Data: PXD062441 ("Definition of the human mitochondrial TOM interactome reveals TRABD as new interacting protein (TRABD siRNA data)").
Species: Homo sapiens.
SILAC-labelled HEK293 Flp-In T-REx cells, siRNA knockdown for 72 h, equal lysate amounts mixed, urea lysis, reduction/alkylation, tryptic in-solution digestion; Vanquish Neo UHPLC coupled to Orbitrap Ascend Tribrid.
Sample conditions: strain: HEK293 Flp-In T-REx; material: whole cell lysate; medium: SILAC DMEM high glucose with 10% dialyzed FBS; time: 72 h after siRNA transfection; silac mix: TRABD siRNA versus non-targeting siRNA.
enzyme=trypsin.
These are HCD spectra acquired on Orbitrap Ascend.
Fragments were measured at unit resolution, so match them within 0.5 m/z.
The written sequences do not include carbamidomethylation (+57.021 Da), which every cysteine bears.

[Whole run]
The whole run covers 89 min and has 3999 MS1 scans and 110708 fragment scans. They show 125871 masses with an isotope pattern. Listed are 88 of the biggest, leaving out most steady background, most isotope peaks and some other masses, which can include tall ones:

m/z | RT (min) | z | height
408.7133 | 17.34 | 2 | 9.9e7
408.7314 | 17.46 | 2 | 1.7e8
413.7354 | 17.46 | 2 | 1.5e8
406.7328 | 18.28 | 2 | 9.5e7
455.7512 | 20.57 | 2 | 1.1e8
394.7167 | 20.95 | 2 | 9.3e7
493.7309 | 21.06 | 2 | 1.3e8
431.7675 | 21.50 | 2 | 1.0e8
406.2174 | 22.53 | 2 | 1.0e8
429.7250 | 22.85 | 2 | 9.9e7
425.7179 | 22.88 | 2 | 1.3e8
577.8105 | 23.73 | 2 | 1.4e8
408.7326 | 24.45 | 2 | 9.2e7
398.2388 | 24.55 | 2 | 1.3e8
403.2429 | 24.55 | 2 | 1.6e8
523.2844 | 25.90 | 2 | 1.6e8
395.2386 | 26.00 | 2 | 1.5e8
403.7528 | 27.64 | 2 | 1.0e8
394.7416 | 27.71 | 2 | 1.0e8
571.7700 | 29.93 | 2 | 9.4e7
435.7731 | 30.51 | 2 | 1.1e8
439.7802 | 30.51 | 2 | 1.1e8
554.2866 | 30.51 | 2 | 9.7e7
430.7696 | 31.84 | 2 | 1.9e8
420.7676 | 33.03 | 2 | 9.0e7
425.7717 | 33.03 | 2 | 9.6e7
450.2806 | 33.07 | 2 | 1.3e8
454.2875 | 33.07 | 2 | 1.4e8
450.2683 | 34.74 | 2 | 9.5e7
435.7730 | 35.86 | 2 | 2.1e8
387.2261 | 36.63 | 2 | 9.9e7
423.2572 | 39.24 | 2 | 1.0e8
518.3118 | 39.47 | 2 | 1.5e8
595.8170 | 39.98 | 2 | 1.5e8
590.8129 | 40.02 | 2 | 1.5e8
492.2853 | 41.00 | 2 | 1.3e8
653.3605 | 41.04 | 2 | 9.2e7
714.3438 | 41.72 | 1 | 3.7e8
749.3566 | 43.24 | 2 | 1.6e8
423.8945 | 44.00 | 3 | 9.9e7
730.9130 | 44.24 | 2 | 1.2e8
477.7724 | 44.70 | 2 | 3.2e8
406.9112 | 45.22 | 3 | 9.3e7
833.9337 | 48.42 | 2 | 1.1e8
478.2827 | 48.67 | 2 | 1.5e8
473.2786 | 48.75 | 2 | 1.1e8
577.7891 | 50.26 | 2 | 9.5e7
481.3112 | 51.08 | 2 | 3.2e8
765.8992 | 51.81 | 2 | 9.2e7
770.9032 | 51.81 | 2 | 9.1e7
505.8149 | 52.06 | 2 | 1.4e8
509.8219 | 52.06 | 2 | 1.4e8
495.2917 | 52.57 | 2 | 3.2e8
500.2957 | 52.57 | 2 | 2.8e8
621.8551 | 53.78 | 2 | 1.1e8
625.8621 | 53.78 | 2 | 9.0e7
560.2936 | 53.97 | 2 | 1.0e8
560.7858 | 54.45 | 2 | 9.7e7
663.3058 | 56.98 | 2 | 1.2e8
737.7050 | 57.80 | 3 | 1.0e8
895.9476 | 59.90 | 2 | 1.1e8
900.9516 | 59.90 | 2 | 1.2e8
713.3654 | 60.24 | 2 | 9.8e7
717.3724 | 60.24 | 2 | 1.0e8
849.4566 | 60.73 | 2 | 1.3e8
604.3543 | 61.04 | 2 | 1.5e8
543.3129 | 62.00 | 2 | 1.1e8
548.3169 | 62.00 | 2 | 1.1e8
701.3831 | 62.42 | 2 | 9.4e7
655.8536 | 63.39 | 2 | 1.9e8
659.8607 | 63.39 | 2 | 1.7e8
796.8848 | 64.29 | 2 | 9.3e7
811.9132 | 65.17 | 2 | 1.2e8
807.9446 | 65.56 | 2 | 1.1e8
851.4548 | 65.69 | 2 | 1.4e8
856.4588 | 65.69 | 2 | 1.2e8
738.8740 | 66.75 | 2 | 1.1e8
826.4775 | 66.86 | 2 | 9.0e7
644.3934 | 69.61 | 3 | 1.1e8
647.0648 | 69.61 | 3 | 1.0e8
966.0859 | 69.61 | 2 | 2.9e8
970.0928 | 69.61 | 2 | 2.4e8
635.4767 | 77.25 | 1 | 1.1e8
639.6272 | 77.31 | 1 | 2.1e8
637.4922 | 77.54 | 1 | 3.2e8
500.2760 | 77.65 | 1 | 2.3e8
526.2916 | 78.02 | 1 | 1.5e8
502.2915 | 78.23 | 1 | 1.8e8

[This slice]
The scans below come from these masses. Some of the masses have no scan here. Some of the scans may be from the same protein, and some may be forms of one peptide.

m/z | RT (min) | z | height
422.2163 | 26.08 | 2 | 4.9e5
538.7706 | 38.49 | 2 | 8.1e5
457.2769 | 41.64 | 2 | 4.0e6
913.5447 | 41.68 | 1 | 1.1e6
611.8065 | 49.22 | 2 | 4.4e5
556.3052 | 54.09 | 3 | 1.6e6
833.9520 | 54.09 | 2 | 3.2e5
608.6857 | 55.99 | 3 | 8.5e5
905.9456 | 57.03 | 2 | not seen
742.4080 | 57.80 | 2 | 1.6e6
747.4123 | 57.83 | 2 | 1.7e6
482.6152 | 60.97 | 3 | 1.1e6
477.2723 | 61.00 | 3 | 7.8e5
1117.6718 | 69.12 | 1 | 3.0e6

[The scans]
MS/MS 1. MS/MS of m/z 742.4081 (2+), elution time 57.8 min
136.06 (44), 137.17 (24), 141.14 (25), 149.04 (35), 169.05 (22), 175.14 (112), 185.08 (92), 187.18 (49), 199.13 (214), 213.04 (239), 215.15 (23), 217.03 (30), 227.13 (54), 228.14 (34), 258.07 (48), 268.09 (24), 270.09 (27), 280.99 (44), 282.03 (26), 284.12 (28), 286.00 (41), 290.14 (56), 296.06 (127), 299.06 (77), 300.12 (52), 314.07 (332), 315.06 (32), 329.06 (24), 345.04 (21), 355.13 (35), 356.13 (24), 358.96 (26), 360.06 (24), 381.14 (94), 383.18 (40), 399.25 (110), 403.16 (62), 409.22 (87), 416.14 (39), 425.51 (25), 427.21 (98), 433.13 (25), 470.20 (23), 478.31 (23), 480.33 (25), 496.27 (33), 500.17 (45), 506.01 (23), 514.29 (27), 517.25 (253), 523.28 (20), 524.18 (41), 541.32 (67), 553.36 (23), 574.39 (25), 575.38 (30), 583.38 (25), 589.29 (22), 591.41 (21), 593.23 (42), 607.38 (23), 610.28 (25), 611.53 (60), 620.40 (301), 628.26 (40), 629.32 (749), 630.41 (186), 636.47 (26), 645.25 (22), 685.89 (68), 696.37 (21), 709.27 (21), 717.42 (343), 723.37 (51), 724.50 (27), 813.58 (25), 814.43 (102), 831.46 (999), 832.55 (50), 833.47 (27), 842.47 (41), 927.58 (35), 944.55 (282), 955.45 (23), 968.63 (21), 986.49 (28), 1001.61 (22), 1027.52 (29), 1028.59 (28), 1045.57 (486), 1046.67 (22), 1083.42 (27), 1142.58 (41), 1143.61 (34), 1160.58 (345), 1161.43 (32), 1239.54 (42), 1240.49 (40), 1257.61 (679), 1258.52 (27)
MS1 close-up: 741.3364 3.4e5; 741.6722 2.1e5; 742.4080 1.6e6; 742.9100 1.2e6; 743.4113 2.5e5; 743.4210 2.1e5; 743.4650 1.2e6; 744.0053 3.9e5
Interpretation: LLPDTINSINLDR - 99%
From: Cytoskeleton-associated protein 5 (CKAP5, Q14008)
Annotation: {"175.14": "y1", "199.13": "a2", "227.13": "b2", "290.14": "y2", "403.16": "y3", "517.25": "y4", "620.40": "y11-H2O++", "629.32": "y11++", "630.41": "y5", "717.42": "y6", "814.43": "y7-NH3", "831.46": "y7", "832.55": "y7 isotope", "944.55": "y8", "1027.52": "y9-H2O", "1045.57": "y9", "1046.67": "y9 isotope", "1142.58": "y10-H2O", "1160.58": "y10", "1161.43": "y10 isotope", "1257.61": "y11", "1258.52": "y11 isotope"}

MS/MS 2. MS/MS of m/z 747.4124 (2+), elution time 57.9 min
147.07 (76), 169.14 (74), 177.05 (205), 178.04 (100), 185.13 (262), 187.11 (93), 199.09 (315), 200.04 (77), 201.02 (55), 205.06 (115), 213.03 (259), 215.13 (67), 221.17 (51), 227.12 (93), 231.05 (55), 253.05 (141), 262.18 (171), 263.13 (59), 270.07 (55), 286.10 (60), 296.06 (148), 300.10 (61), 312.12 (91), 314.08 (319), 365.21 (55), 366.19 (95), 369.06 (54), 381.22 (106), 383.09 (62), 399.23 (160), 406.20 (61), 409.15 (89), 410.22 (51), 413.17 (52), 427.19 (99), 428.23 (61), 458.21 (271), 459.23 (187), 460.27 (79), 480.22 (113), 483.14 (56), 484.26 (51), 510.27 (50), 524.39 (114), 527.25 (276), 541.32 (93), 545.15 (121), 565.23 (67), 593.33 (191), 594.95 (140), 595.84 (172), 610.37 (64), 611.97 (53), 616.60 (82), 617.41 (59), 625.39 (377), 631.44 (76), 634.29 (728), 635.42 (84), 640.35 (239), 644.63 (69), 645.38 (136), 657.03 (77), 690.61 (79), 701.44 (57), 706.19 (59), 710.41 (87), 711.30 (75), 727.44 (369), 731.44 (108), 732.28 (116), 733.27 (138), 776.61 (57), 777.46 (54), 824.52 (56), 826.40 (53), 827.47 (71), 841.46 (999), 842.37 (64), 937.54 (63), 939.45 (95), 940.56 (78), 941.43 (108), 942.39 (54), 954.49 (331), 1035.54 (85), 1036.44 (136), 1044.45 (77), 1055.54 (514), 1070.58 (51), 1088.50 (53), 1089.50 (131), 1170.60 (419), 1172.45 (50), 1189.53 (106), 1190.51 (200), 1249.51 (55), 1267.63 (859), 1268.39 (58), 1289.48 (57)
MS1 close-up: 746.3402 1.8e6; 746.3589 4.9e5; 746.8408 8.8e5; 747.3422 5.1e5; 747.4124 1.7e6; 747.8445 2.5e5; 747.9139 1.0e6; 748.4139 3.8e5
Compared with scan 1, this peptide measures about 10.01 Da heavier. Shared peaks include that scan's b2. Shifted by that mass: that scan's y1 to 185.13, y2 to 300.10, y3 to 413.17, y4 to 527.25, y5 to 640.35.
Interpretation: LLPDTINSINLDR[Label:13C(6)15N(4)] - 99%
From: Cytoskeleton-associated protein 5 (CKAP5, Q14008)
Annotation: {"185.13": "y1", "199.09": "a2", "227.12": "b2", "300.10": "y2", "413.17": "y3", "510.27": "y4-NH3", "527.25": "y4", "625.39": "y11-H2O++ or a6", "634.29": "y11++", "640.35": "y5", "727.44": "y6", "841.46": "y7", "842.37": "y7 isotope", "937.54": "y8-NH3", "954.49": "y8", "1055.54": "y9", "1170.60": "y10", "1267.63": "y11"}

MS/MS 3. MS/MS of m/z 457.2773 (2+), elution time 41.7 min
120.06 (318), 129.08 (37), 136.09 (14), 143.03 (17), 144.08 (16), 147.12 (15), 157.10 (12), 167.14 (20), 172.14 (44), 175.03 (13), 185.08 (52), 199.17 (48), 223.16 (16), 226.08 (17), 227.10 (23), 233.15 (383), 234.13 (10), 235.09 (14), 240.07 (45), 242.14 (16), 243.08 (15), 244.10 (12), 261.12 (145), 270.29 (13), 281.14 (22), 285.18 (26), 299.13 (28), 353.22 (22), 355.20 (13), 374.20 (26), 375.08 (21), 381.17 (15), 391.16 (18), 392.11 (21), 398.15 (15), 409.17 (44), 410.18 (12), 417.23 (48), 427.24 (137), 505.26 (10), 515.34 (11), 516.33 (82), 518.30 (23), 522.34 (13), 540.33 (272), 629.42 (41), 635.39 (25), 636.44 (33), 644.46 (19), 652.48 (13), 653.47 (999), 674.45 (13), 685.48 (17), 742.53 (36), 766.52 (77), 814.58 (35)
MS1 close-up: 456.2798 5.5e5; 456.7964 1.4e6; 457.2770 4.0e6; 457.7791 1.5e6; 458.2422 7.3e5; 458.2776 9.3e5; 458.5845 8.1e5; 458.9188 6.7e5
Interpretation: FILIQNR[Label:13C(6)15N(4)] - 99%
From: AP-2 complex subunit sigma (AP2S1, P53680)
Annotation: {"185.08": "y1", "233.15": "a2", "261.12": "b2", "281.14": "y2-H2O", "299.13": "y2", "374.20": "b3", "409.17": "y3-H2O", "427.24": "y3", "540.33": "y4", "635.39": "y5-H2O", "636.44": "y5-NH3", "653.47": "y5", "766.52": "y6"}

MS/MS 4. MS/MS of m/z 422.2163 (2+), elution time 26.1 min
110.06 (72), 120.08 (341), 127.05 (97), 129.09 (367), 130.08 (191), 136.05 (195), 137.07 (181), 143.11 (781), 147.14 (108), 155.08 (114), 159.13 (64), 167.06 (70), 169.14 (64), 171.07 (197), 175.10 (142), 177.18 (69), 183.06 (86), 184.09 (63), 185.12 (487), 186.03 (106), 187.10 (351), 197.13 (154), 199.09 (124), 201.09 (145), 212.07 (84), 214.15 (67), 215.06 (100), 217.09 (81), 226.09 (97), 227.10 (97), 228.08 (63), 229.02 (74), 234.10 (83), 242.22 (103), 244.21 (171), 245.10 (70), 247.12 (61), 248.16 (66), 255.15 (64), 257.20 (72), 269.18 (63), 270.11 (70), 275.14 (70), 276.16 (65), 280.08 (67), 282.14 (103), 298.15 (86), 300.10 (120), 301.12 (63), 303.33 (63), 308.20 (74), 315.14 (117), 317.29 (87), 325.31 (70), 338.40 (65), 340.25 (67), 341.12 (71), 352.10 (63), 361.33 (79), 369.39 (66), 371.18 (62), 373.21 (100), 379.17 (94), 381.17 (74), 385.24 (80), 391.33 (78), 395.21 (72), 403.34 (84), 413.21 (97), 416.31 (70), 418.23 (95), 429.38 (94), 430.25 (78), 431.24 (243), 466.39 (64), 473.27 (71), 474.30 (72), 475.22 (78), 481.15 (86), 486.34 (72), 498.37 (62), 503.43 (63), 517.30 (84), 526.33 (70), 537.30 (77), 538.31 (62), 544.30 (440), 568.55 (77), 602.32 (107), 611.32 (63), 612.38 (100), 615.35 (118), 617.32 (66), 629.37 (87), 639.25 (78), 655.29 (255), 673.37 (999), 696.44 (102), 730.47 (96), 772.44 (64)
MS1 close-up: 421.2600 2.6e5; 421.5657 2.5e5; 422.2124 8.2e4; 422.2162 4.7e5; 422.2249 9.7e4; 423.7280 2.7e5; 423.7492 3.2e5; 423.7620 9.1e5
Interpretation: AVELMDR[Label:13C(6)15N(4)] - 99%
From: Cytoskeleton-associated protein 5 (CKAP5, Q14008)
Annotation: {"143.11": "a2", "171.07": "b2", "185.12": "y1", "282.14": "b3-H2O or y2-H2O", "300.10": "y2 or b3", "395.21": "b4-H2O", "431.24": "y3", "544.30": "y4", "655.29": "y5-H2O", "673.37": "y5", "772.44": "y6"}

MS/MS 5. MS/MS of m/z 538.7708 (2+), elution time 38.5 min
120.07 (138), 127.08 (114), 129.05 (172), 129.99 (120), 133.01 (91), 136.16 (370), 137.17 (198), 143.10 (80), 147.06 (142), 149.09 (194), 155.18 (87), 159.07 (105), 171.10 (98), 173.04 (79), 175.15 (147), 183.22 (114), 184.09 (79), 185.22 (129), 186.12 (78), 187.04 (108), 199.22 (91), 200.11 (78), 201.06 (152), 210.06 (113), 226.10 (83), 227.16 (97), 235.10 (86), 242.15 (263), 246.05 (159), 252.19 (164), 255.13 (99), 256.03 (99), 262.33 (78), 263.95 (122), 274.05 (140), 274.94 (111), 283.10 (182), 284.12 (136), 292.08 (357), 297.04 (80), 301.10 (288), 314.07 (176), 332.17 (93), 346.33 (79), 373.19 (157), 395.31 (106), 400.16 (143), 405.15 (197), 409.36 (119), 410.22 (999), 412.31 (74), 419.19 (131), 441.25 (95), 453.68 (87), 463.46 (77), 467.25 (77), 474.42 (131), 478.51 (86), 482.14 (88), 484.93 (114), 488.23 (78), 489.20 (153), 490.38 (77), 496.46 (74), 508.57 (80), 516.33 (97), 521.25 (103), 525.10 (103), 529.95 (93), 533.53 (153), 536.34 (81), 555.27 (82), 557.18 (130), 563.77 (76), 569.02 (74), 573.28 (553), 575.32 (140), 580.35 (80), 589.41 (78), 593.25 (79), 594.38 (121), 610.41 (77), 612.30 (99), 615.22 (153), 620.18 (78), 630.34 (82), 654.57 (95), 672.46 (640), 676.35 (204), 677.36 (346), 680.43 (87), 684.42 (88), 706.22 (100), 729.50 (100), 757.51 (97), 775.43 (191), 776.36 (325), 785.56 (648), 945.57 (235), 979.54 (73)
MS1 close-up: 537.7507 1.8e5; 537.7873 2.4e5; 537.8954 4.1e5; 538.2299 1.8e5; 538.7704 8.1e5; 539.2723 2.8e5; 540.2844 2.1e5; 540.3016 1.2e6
Interpretation: MCLVYPASK[Label:13C(6)15N(2)] - 99%
From: Cytoskeleton-associated protein 5 (CKAP5, Q14008)
Annotation: {"136.16": "immonium Y", "155.18": "y1", "242.15": "y2", "274.05": "b2-H2O", "292.08": "b2", "405.15": "b3", "410.22": "y4", "529.95": "p-H2O++", "555.27": "y5-H2O", "573.28": "y5", "672.46": "y6", "785.56": "y7", "945.57": "y8"}

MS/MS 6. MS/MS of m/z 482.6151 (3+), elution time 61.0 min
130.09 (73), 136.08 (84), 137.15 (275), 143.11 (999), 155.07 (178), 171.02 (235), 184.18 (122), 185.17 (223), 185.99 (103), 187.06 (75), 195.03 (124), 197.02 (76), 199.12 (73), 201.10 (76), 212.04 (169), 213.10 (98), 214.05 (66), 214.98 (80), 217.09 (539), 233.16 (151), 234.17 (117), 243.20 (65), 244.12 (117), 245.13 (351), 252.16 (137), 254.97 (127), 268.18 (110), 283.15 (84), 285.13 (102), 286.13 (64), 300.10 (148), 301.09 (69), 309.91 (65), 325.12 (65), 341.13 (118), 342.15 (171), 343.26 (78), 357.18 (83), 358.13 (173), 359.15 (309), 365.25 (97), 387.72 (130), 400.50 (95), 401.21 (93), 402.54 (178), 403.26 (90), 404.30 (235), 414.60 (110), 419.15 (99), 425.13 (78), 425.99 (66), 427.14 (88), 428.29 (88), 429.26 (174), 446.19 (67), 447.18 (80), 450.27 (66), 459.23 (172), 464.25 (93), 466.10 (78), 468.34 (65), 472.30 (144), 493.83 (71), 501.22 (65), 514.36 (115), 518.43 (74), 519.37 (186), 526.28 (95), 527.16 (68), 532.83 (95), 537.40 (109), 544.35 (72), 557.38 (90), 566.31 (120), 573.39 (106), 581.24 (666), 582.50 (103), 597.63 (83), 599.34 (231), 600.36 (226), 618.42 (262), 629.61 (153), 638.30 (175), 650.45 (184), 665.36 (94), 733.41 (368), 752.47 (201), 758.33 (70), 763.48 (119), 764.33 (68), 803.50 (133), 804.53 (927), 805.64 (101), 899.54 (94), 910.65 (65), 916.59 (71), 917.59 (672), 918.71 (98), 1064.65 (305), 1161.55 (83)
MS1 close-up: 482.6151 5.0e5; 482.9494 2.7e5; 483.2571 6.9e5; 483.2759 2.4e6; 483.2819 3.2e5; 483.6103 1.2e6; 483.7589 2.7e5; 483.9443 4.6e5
Interpretation: AVNPFLADVDK[Label:13C(6)15N(2)]LK[Label:13C(6)15N(2)] - 99%
From: Cytoskeleton-associated protein 5 (CKAP5, Q14008)
Annotation: {"137.15": "y1-H2O", "143.11": "a2", "155.07": "y1", "171.02": "b2", "245.13": "y6+++", "268.18": "y2", "285.13": "b3", "309.91": "y5++", "357.18": "b7++", "404.30": "y3", "450.27": "y8-H2O++", "459.23": "y8++ or y12+++", "464.25": "b9++", "519.37": "y4", "532.83": "y9++", "581.24": "y10++", "618.42": "y5", "733.41": "y6", "804.53": "y7", "805.64": "y7 isotope", "917.59": "y8", "918.71": "y8 isotope", "1064.65": "y9"}

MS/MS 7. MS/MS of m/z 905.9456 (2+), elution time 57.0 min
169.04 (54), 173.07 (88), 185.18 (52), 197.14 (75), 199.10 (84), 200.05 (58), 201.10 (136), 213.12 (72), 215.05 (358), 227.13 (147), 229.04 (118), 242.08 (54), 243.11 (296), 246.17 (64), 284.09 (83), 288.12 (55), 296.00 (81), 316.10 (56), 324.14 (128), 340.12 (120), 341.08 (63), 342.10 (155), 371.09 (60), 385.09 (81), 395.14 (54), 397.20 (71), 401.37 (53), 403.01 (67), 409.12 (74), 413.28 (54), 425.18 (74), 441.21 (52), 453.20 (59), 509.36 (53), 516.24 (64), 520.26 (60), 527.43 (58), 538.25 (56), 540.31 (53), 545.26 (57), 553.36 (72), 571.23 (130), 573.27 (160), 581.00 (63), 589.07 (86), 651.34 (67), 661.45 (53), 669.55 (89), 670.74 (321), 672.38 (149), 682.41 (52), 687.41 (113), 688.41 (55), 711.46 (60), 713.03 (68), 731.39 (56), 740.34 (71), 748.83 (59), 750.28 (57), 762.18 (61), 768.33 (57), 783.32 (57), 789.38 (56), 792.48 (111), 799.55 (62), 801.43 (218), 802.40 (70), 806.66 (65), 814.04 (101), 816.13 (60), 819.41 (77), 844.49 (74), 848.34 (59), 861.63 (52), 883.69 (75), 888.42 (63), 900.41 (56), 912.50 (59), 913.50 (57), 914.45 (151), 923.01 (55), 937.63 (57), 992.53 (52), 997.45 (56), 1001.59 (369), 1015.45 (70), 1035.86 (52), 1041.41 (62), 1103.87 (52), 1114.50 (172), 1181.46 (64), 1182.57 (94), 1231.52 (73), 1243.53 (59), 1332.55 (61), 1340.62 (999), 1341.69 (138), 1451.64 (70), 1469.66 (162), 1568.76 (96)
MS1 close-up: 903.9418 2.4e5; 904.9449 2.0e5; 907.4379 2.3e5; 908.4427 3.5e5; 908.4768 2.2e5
Interpretation: EIVEPELSIEVCEEK[Label:13C(6)15N(2)] - 99%
From: Cytoskeleton-associated protein 5 (CKAP5, Q14008)
Annotation: {"215.05": "a2", "243.11": "b2", "284.09": "y2", "324.14": "b3-H2O", "342.10": "b3", "395.14": "y3-H2O", "413.28": "y3", "453.20": "b4-H2O", "540.31": "a5", "573.27": "y4", "670.74": "y11++", "672.38": "y5", "783.32": "y6-H2O", "792.48": "b7-H2O", "801.43": "y6", "802.40": "y6 isotope", "914.45": "y7", "992.53": "b9-H2O", "1001.59": "y8", "1114.50": "y9", "1243.53": "y10", "1340.62": "y11", "1341.69": "y11 isotope", "1451.64": "y12-H2O", "1469.66": "y12", "1568.76": "y13"}

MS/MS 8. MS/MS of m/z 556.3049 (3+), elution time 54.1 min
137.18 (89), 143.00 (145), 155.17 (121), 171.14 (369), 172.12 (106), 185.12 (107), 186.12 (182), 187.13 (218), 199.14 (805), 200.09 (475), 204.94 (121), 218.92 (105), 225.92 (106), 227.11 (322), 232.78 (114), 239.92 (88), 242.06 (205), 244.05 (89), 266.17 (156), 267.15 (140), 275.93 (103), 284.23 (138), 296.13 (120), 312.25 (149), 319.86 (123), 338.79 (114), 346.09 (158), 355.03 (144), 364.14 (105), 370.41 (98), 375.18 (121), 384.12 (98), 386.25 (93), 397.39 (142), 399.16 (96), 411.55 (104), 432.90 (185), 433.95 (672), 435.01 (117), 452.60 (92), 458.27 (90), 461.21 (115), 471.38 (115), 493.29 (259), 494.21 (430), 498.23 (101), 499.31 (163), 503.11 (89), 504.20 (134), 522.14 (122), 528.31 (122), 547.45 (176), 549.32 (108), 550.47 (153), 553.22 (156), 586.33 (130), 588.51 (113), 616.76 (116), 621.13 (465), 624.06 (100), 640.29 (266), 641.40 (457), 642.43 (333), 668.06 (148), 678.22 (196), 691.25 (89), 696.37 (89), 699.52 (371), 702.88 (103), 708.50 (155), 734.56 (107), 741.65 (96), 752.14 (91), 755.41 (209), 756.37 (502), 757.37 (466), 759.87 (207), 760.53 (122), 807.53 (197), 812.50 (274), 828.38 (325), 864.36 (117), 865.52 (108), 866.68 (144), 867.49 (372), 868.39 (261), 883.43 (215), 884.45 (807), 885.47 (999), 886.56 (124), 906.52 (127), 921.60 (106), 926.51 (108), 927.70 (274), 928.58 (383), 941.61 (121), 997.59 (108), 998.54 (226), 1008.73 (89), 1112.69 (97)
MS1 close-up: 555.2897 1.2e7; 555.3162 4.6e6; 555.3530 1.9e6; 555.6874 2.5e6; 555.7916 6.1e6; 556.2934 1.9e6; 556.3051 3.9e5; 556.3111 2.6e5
Interpretation: FGQYAGHVVPTILEK[Label:13C(6)15N(2)] - 99%
From: Cytoskeleton-associated protein 5 (CKAP5, Q14008)
Annotation: {"155.17": "y1", "187.13": "b2-H2O", "199.14": "y3++", "266.17": "y2-H2O", "284.23": "y2", "397.39": "y3", "586.33": "y11++", "668.06": "y12++", "708.50": "y6", "760.53": "y14++", "807.53": "y7", "906.52": "y8"}

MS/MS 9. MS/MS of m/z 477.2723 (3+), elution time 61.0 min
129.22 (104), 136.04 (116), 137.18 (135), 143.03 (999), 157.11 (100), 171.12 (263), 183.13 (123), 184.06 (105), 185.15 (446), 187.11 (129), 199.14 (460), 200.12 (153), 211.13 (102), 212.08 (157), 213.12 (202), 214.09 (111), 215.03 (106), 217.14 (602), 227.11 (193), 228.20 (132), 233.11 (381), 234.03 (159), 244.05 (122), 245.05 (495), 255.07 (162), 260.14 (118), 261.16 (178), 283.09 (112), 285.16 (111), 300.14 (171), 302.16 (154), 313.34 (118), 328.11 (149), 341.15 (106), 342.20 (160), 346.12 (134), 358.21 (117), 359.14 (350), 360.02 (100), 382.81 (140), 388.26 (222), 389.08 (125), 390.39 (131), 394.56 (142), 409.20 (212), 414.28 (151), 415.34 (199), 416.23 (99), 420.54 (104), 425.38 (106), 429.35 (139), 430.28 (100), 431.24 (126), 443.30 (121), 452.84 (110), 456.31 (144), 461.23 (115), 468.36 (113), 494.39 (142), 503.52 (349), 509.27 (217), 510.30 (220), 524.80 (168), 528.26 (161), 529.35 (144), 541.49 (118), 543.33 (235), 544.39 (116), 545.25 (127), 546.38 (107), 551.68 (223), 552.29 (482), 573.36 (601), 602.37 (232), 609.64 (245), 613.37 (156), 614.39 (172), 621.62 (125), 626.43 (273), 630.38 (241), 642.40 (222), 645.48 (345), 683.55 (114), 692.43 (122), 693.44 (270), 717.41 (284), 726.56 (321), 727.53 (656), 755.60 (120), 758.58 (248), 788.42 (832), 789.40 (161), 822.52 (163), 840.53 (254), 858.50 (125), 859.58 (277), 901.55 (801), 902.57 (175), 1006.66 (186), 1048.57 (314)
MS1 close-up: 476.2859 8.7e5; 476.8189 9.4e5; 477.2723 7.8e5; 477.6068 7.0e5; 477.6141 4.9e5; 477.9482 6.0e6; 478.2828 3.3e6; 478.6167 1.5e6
Against scan 6, this peptide measures about 16.03 Da lighter. Shared peaks include scan 6's b2 and b3. Moved by the same mass: scan 6's y3 to 388.26, y4 to 503.52, y5 to 602.37, y6 to 717.41, y7 to 788.42.
Interpretation: AVNPFLADVDKLK - 99%
From: Cytoskeleton-associated protein 5 (CKAP5, Q14008)
Annotation: {"143.03": "a2", "171.12": "b2", "260.14": "y2", "285.16": "b3", "359.14": "y6++", "388.26": "y3", "503.52": "y4", "524.80": "y9++", "573.36": "y10++", "602.37": "y5", "630.38": "y11++", "642.40": "b6 or b12++", "717.41": "y6", "788.42": "y7", "789.40": "y7 isotope", "901.55": "y8", "902.57": "y8 isotope", "1048.57": "y9"}

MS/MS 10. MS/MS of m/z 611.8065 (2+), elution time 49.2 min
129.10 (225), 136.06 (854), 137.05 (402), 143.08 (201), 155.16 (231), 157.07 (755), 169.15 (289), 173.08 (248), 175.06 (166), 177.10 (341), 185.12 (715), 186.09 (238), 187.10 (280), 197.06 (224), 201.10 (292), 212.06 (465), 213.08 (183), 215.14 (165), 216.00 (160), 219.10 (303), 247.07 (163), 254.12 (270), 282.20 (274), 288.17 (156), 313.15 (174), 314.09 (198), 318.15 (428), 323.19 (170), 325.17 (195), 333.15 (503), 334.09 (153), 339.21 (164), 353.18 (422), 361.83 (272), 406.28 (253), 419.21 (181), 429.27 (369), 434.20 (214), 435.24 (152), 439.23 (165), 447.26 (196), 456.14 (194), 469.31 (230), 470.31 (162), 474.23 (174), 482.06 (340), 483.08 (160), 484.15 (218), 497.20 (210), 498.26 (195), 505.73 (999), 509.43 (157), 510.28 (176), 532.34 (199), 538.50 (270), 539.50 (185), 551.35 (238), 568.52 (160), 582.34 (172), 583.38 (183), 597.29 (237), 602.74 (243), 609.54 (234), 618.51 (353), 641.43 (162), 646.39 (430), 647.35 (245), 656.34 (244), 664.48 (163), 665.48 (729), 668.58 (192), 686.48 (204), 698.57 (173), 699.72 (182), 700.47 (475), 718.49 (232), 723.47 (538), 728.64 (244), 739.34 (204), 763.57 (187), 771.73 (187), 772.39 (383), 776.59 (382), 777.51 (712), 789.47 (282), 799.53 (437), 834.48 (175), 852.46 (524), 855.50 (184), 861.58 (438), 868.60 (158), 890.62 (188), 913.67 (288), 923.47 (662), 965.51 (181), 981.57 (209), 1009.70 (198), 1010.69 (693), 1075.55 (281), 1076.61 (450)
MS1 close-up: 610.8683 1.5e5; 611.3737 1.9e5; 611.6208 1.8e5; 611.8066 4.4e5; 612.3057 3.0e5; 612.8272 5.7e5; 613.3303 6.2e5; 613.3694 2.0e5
Interpretation: EGLAELYEYK[Label:13C(6)15N(2)] - 99%
From: Cytoskeleton-associated protein 5 (CKAP5, Q14008)
Annotation: {"136.06": "immonium Y", "155.16": "y1", "169.15": "b2-H2O", "187.10": "b2", "282.20": "b3-H2O", "318.15": "y2", "353.18": "b4-H2O", "447.26": "y3", "602.74": "p-H2O++", "723.47": "y5", "776.59": "b7", "852.46": "y6", "923.47": "y7"}

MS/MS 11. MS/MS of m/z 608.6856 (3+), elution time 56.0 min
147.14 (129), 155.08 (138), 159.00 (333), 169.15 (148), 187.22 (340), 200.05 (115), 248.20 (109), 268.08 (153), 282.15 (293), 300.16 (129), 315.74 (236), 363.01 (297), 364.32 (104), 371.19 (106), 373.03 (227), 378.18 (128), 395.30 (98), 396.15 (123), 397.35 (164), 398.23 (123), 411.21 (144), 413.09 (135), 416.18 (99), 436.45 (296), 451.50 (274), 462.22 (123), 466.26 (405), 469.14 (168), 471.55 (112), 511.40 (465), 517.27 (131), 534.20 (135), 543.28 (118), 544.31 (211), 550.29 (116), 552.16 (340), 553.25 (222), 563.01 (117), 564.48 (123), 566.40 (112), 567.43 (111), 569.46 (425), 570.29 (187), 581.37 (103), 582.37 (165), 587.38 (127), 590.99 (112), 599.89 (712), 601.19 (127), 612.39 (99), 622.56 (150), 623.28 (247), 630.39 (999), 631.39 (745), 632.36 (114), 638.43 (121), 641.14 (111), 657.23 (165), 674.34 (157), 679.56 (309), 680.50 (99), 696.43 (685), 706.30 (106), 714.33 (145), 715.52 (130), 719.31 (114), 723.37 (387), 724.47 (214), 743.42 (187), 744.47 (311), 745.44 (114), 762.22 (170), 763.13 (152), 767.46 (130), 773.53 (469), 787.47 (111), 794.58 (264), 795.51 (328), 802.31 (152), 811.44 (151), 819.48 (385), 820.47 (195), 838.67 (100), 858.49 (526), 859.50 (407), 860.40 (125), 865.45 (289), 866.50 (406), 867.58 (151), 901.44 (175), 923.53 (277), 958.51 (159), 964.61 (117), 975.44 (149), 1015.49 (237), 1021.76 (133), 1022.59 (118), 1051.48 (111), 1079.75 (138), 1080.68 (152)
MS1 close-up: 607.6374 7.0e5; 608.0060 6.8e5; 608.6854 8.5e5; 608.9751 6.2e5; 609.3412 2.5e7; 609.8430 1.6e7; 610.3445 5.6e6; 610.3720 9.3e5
Interpretation: DALR[Label:13C(6)15N(4)]PPLQNINSVQLK[Label:13C(6)15N(2)] - 99%
From: Cytoskeleton-associated protein 5 (CKAP5, Q14008)
Annotation: {"155.08": "y1", "159.00": "a2", "187.22": "b2", "282.15": "b3-H2O or b5++", "300.16": "b3", "451.50": "b8++", "462.22": "y8++", "466.26": "b4", "582.37": "y5", "696.43": "y6", "773.53": "b7", "819.48": "y14++", "901.44": "b8", "923.53": "y8", "1015.49": "b9"}

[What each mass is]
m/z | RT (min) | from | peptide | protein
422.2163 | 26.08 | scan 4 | AVELMDR[Label:13C(6)15N(4)] | CKAP5
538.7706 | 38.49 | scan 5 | MCLVYPASK[Label:13C(6)15N(2)] | CKAP5
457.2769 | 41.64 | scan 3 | FILIQNR[Label:13C(6)15N(4)] | AP2S1
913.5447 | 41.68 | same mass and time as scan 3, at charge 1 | FILIQNR[Label:13C(6)15N(4)] | AP2S1
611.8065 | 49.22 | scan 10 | EGLAELYEYK[Label:13C(6)15N(2)] | CKAP5
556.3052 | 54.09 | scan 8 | FGQYAGHVVPTILEK[Label:13C(6)15N(2)] | CKAP5
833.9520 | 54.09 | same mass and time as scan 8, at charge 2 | FGQYAGHVVPTILEK[Label:13C(6)15N(2)] | CKAP5
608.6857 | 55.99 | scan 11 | DALR[Label:13C(6)15N(4)]PPLQNINSVQLK[Label:13C(6)15N(2)] | CKAP5
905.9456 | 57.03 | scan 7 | EIVEPELSIEVCEEK[Label:13C(6)15N(2)] | CKAP5
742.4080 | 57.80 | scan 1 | LLPDTINSINLDR | CKAP5
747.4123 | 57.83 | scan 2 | LLPDTINSINLDR[Label:13C(6)15N(4)] | CKAP5
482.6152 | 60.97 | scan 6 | AVNPFLADVDK[Label:13C(6)15N(2)]LK[Label:13C(6)15N(2)] | CKAP5
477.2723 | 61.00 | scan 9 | AVNPFLADVDKLK | CKAP5
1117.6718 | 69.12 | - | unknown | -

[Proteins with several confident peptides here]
- Scans 1, 2, 4, 5, 6, 7, 8, 9, 10 and 11: 8 peptides of Cytoskeleton-associated protein 5 (CKAP5, Q14008). These scans cover residues 197-212, 355-369, 474-486, 581-595, 626-632, 1316-1324, 1719-1731 and 1848-1857 of its 2032 residues.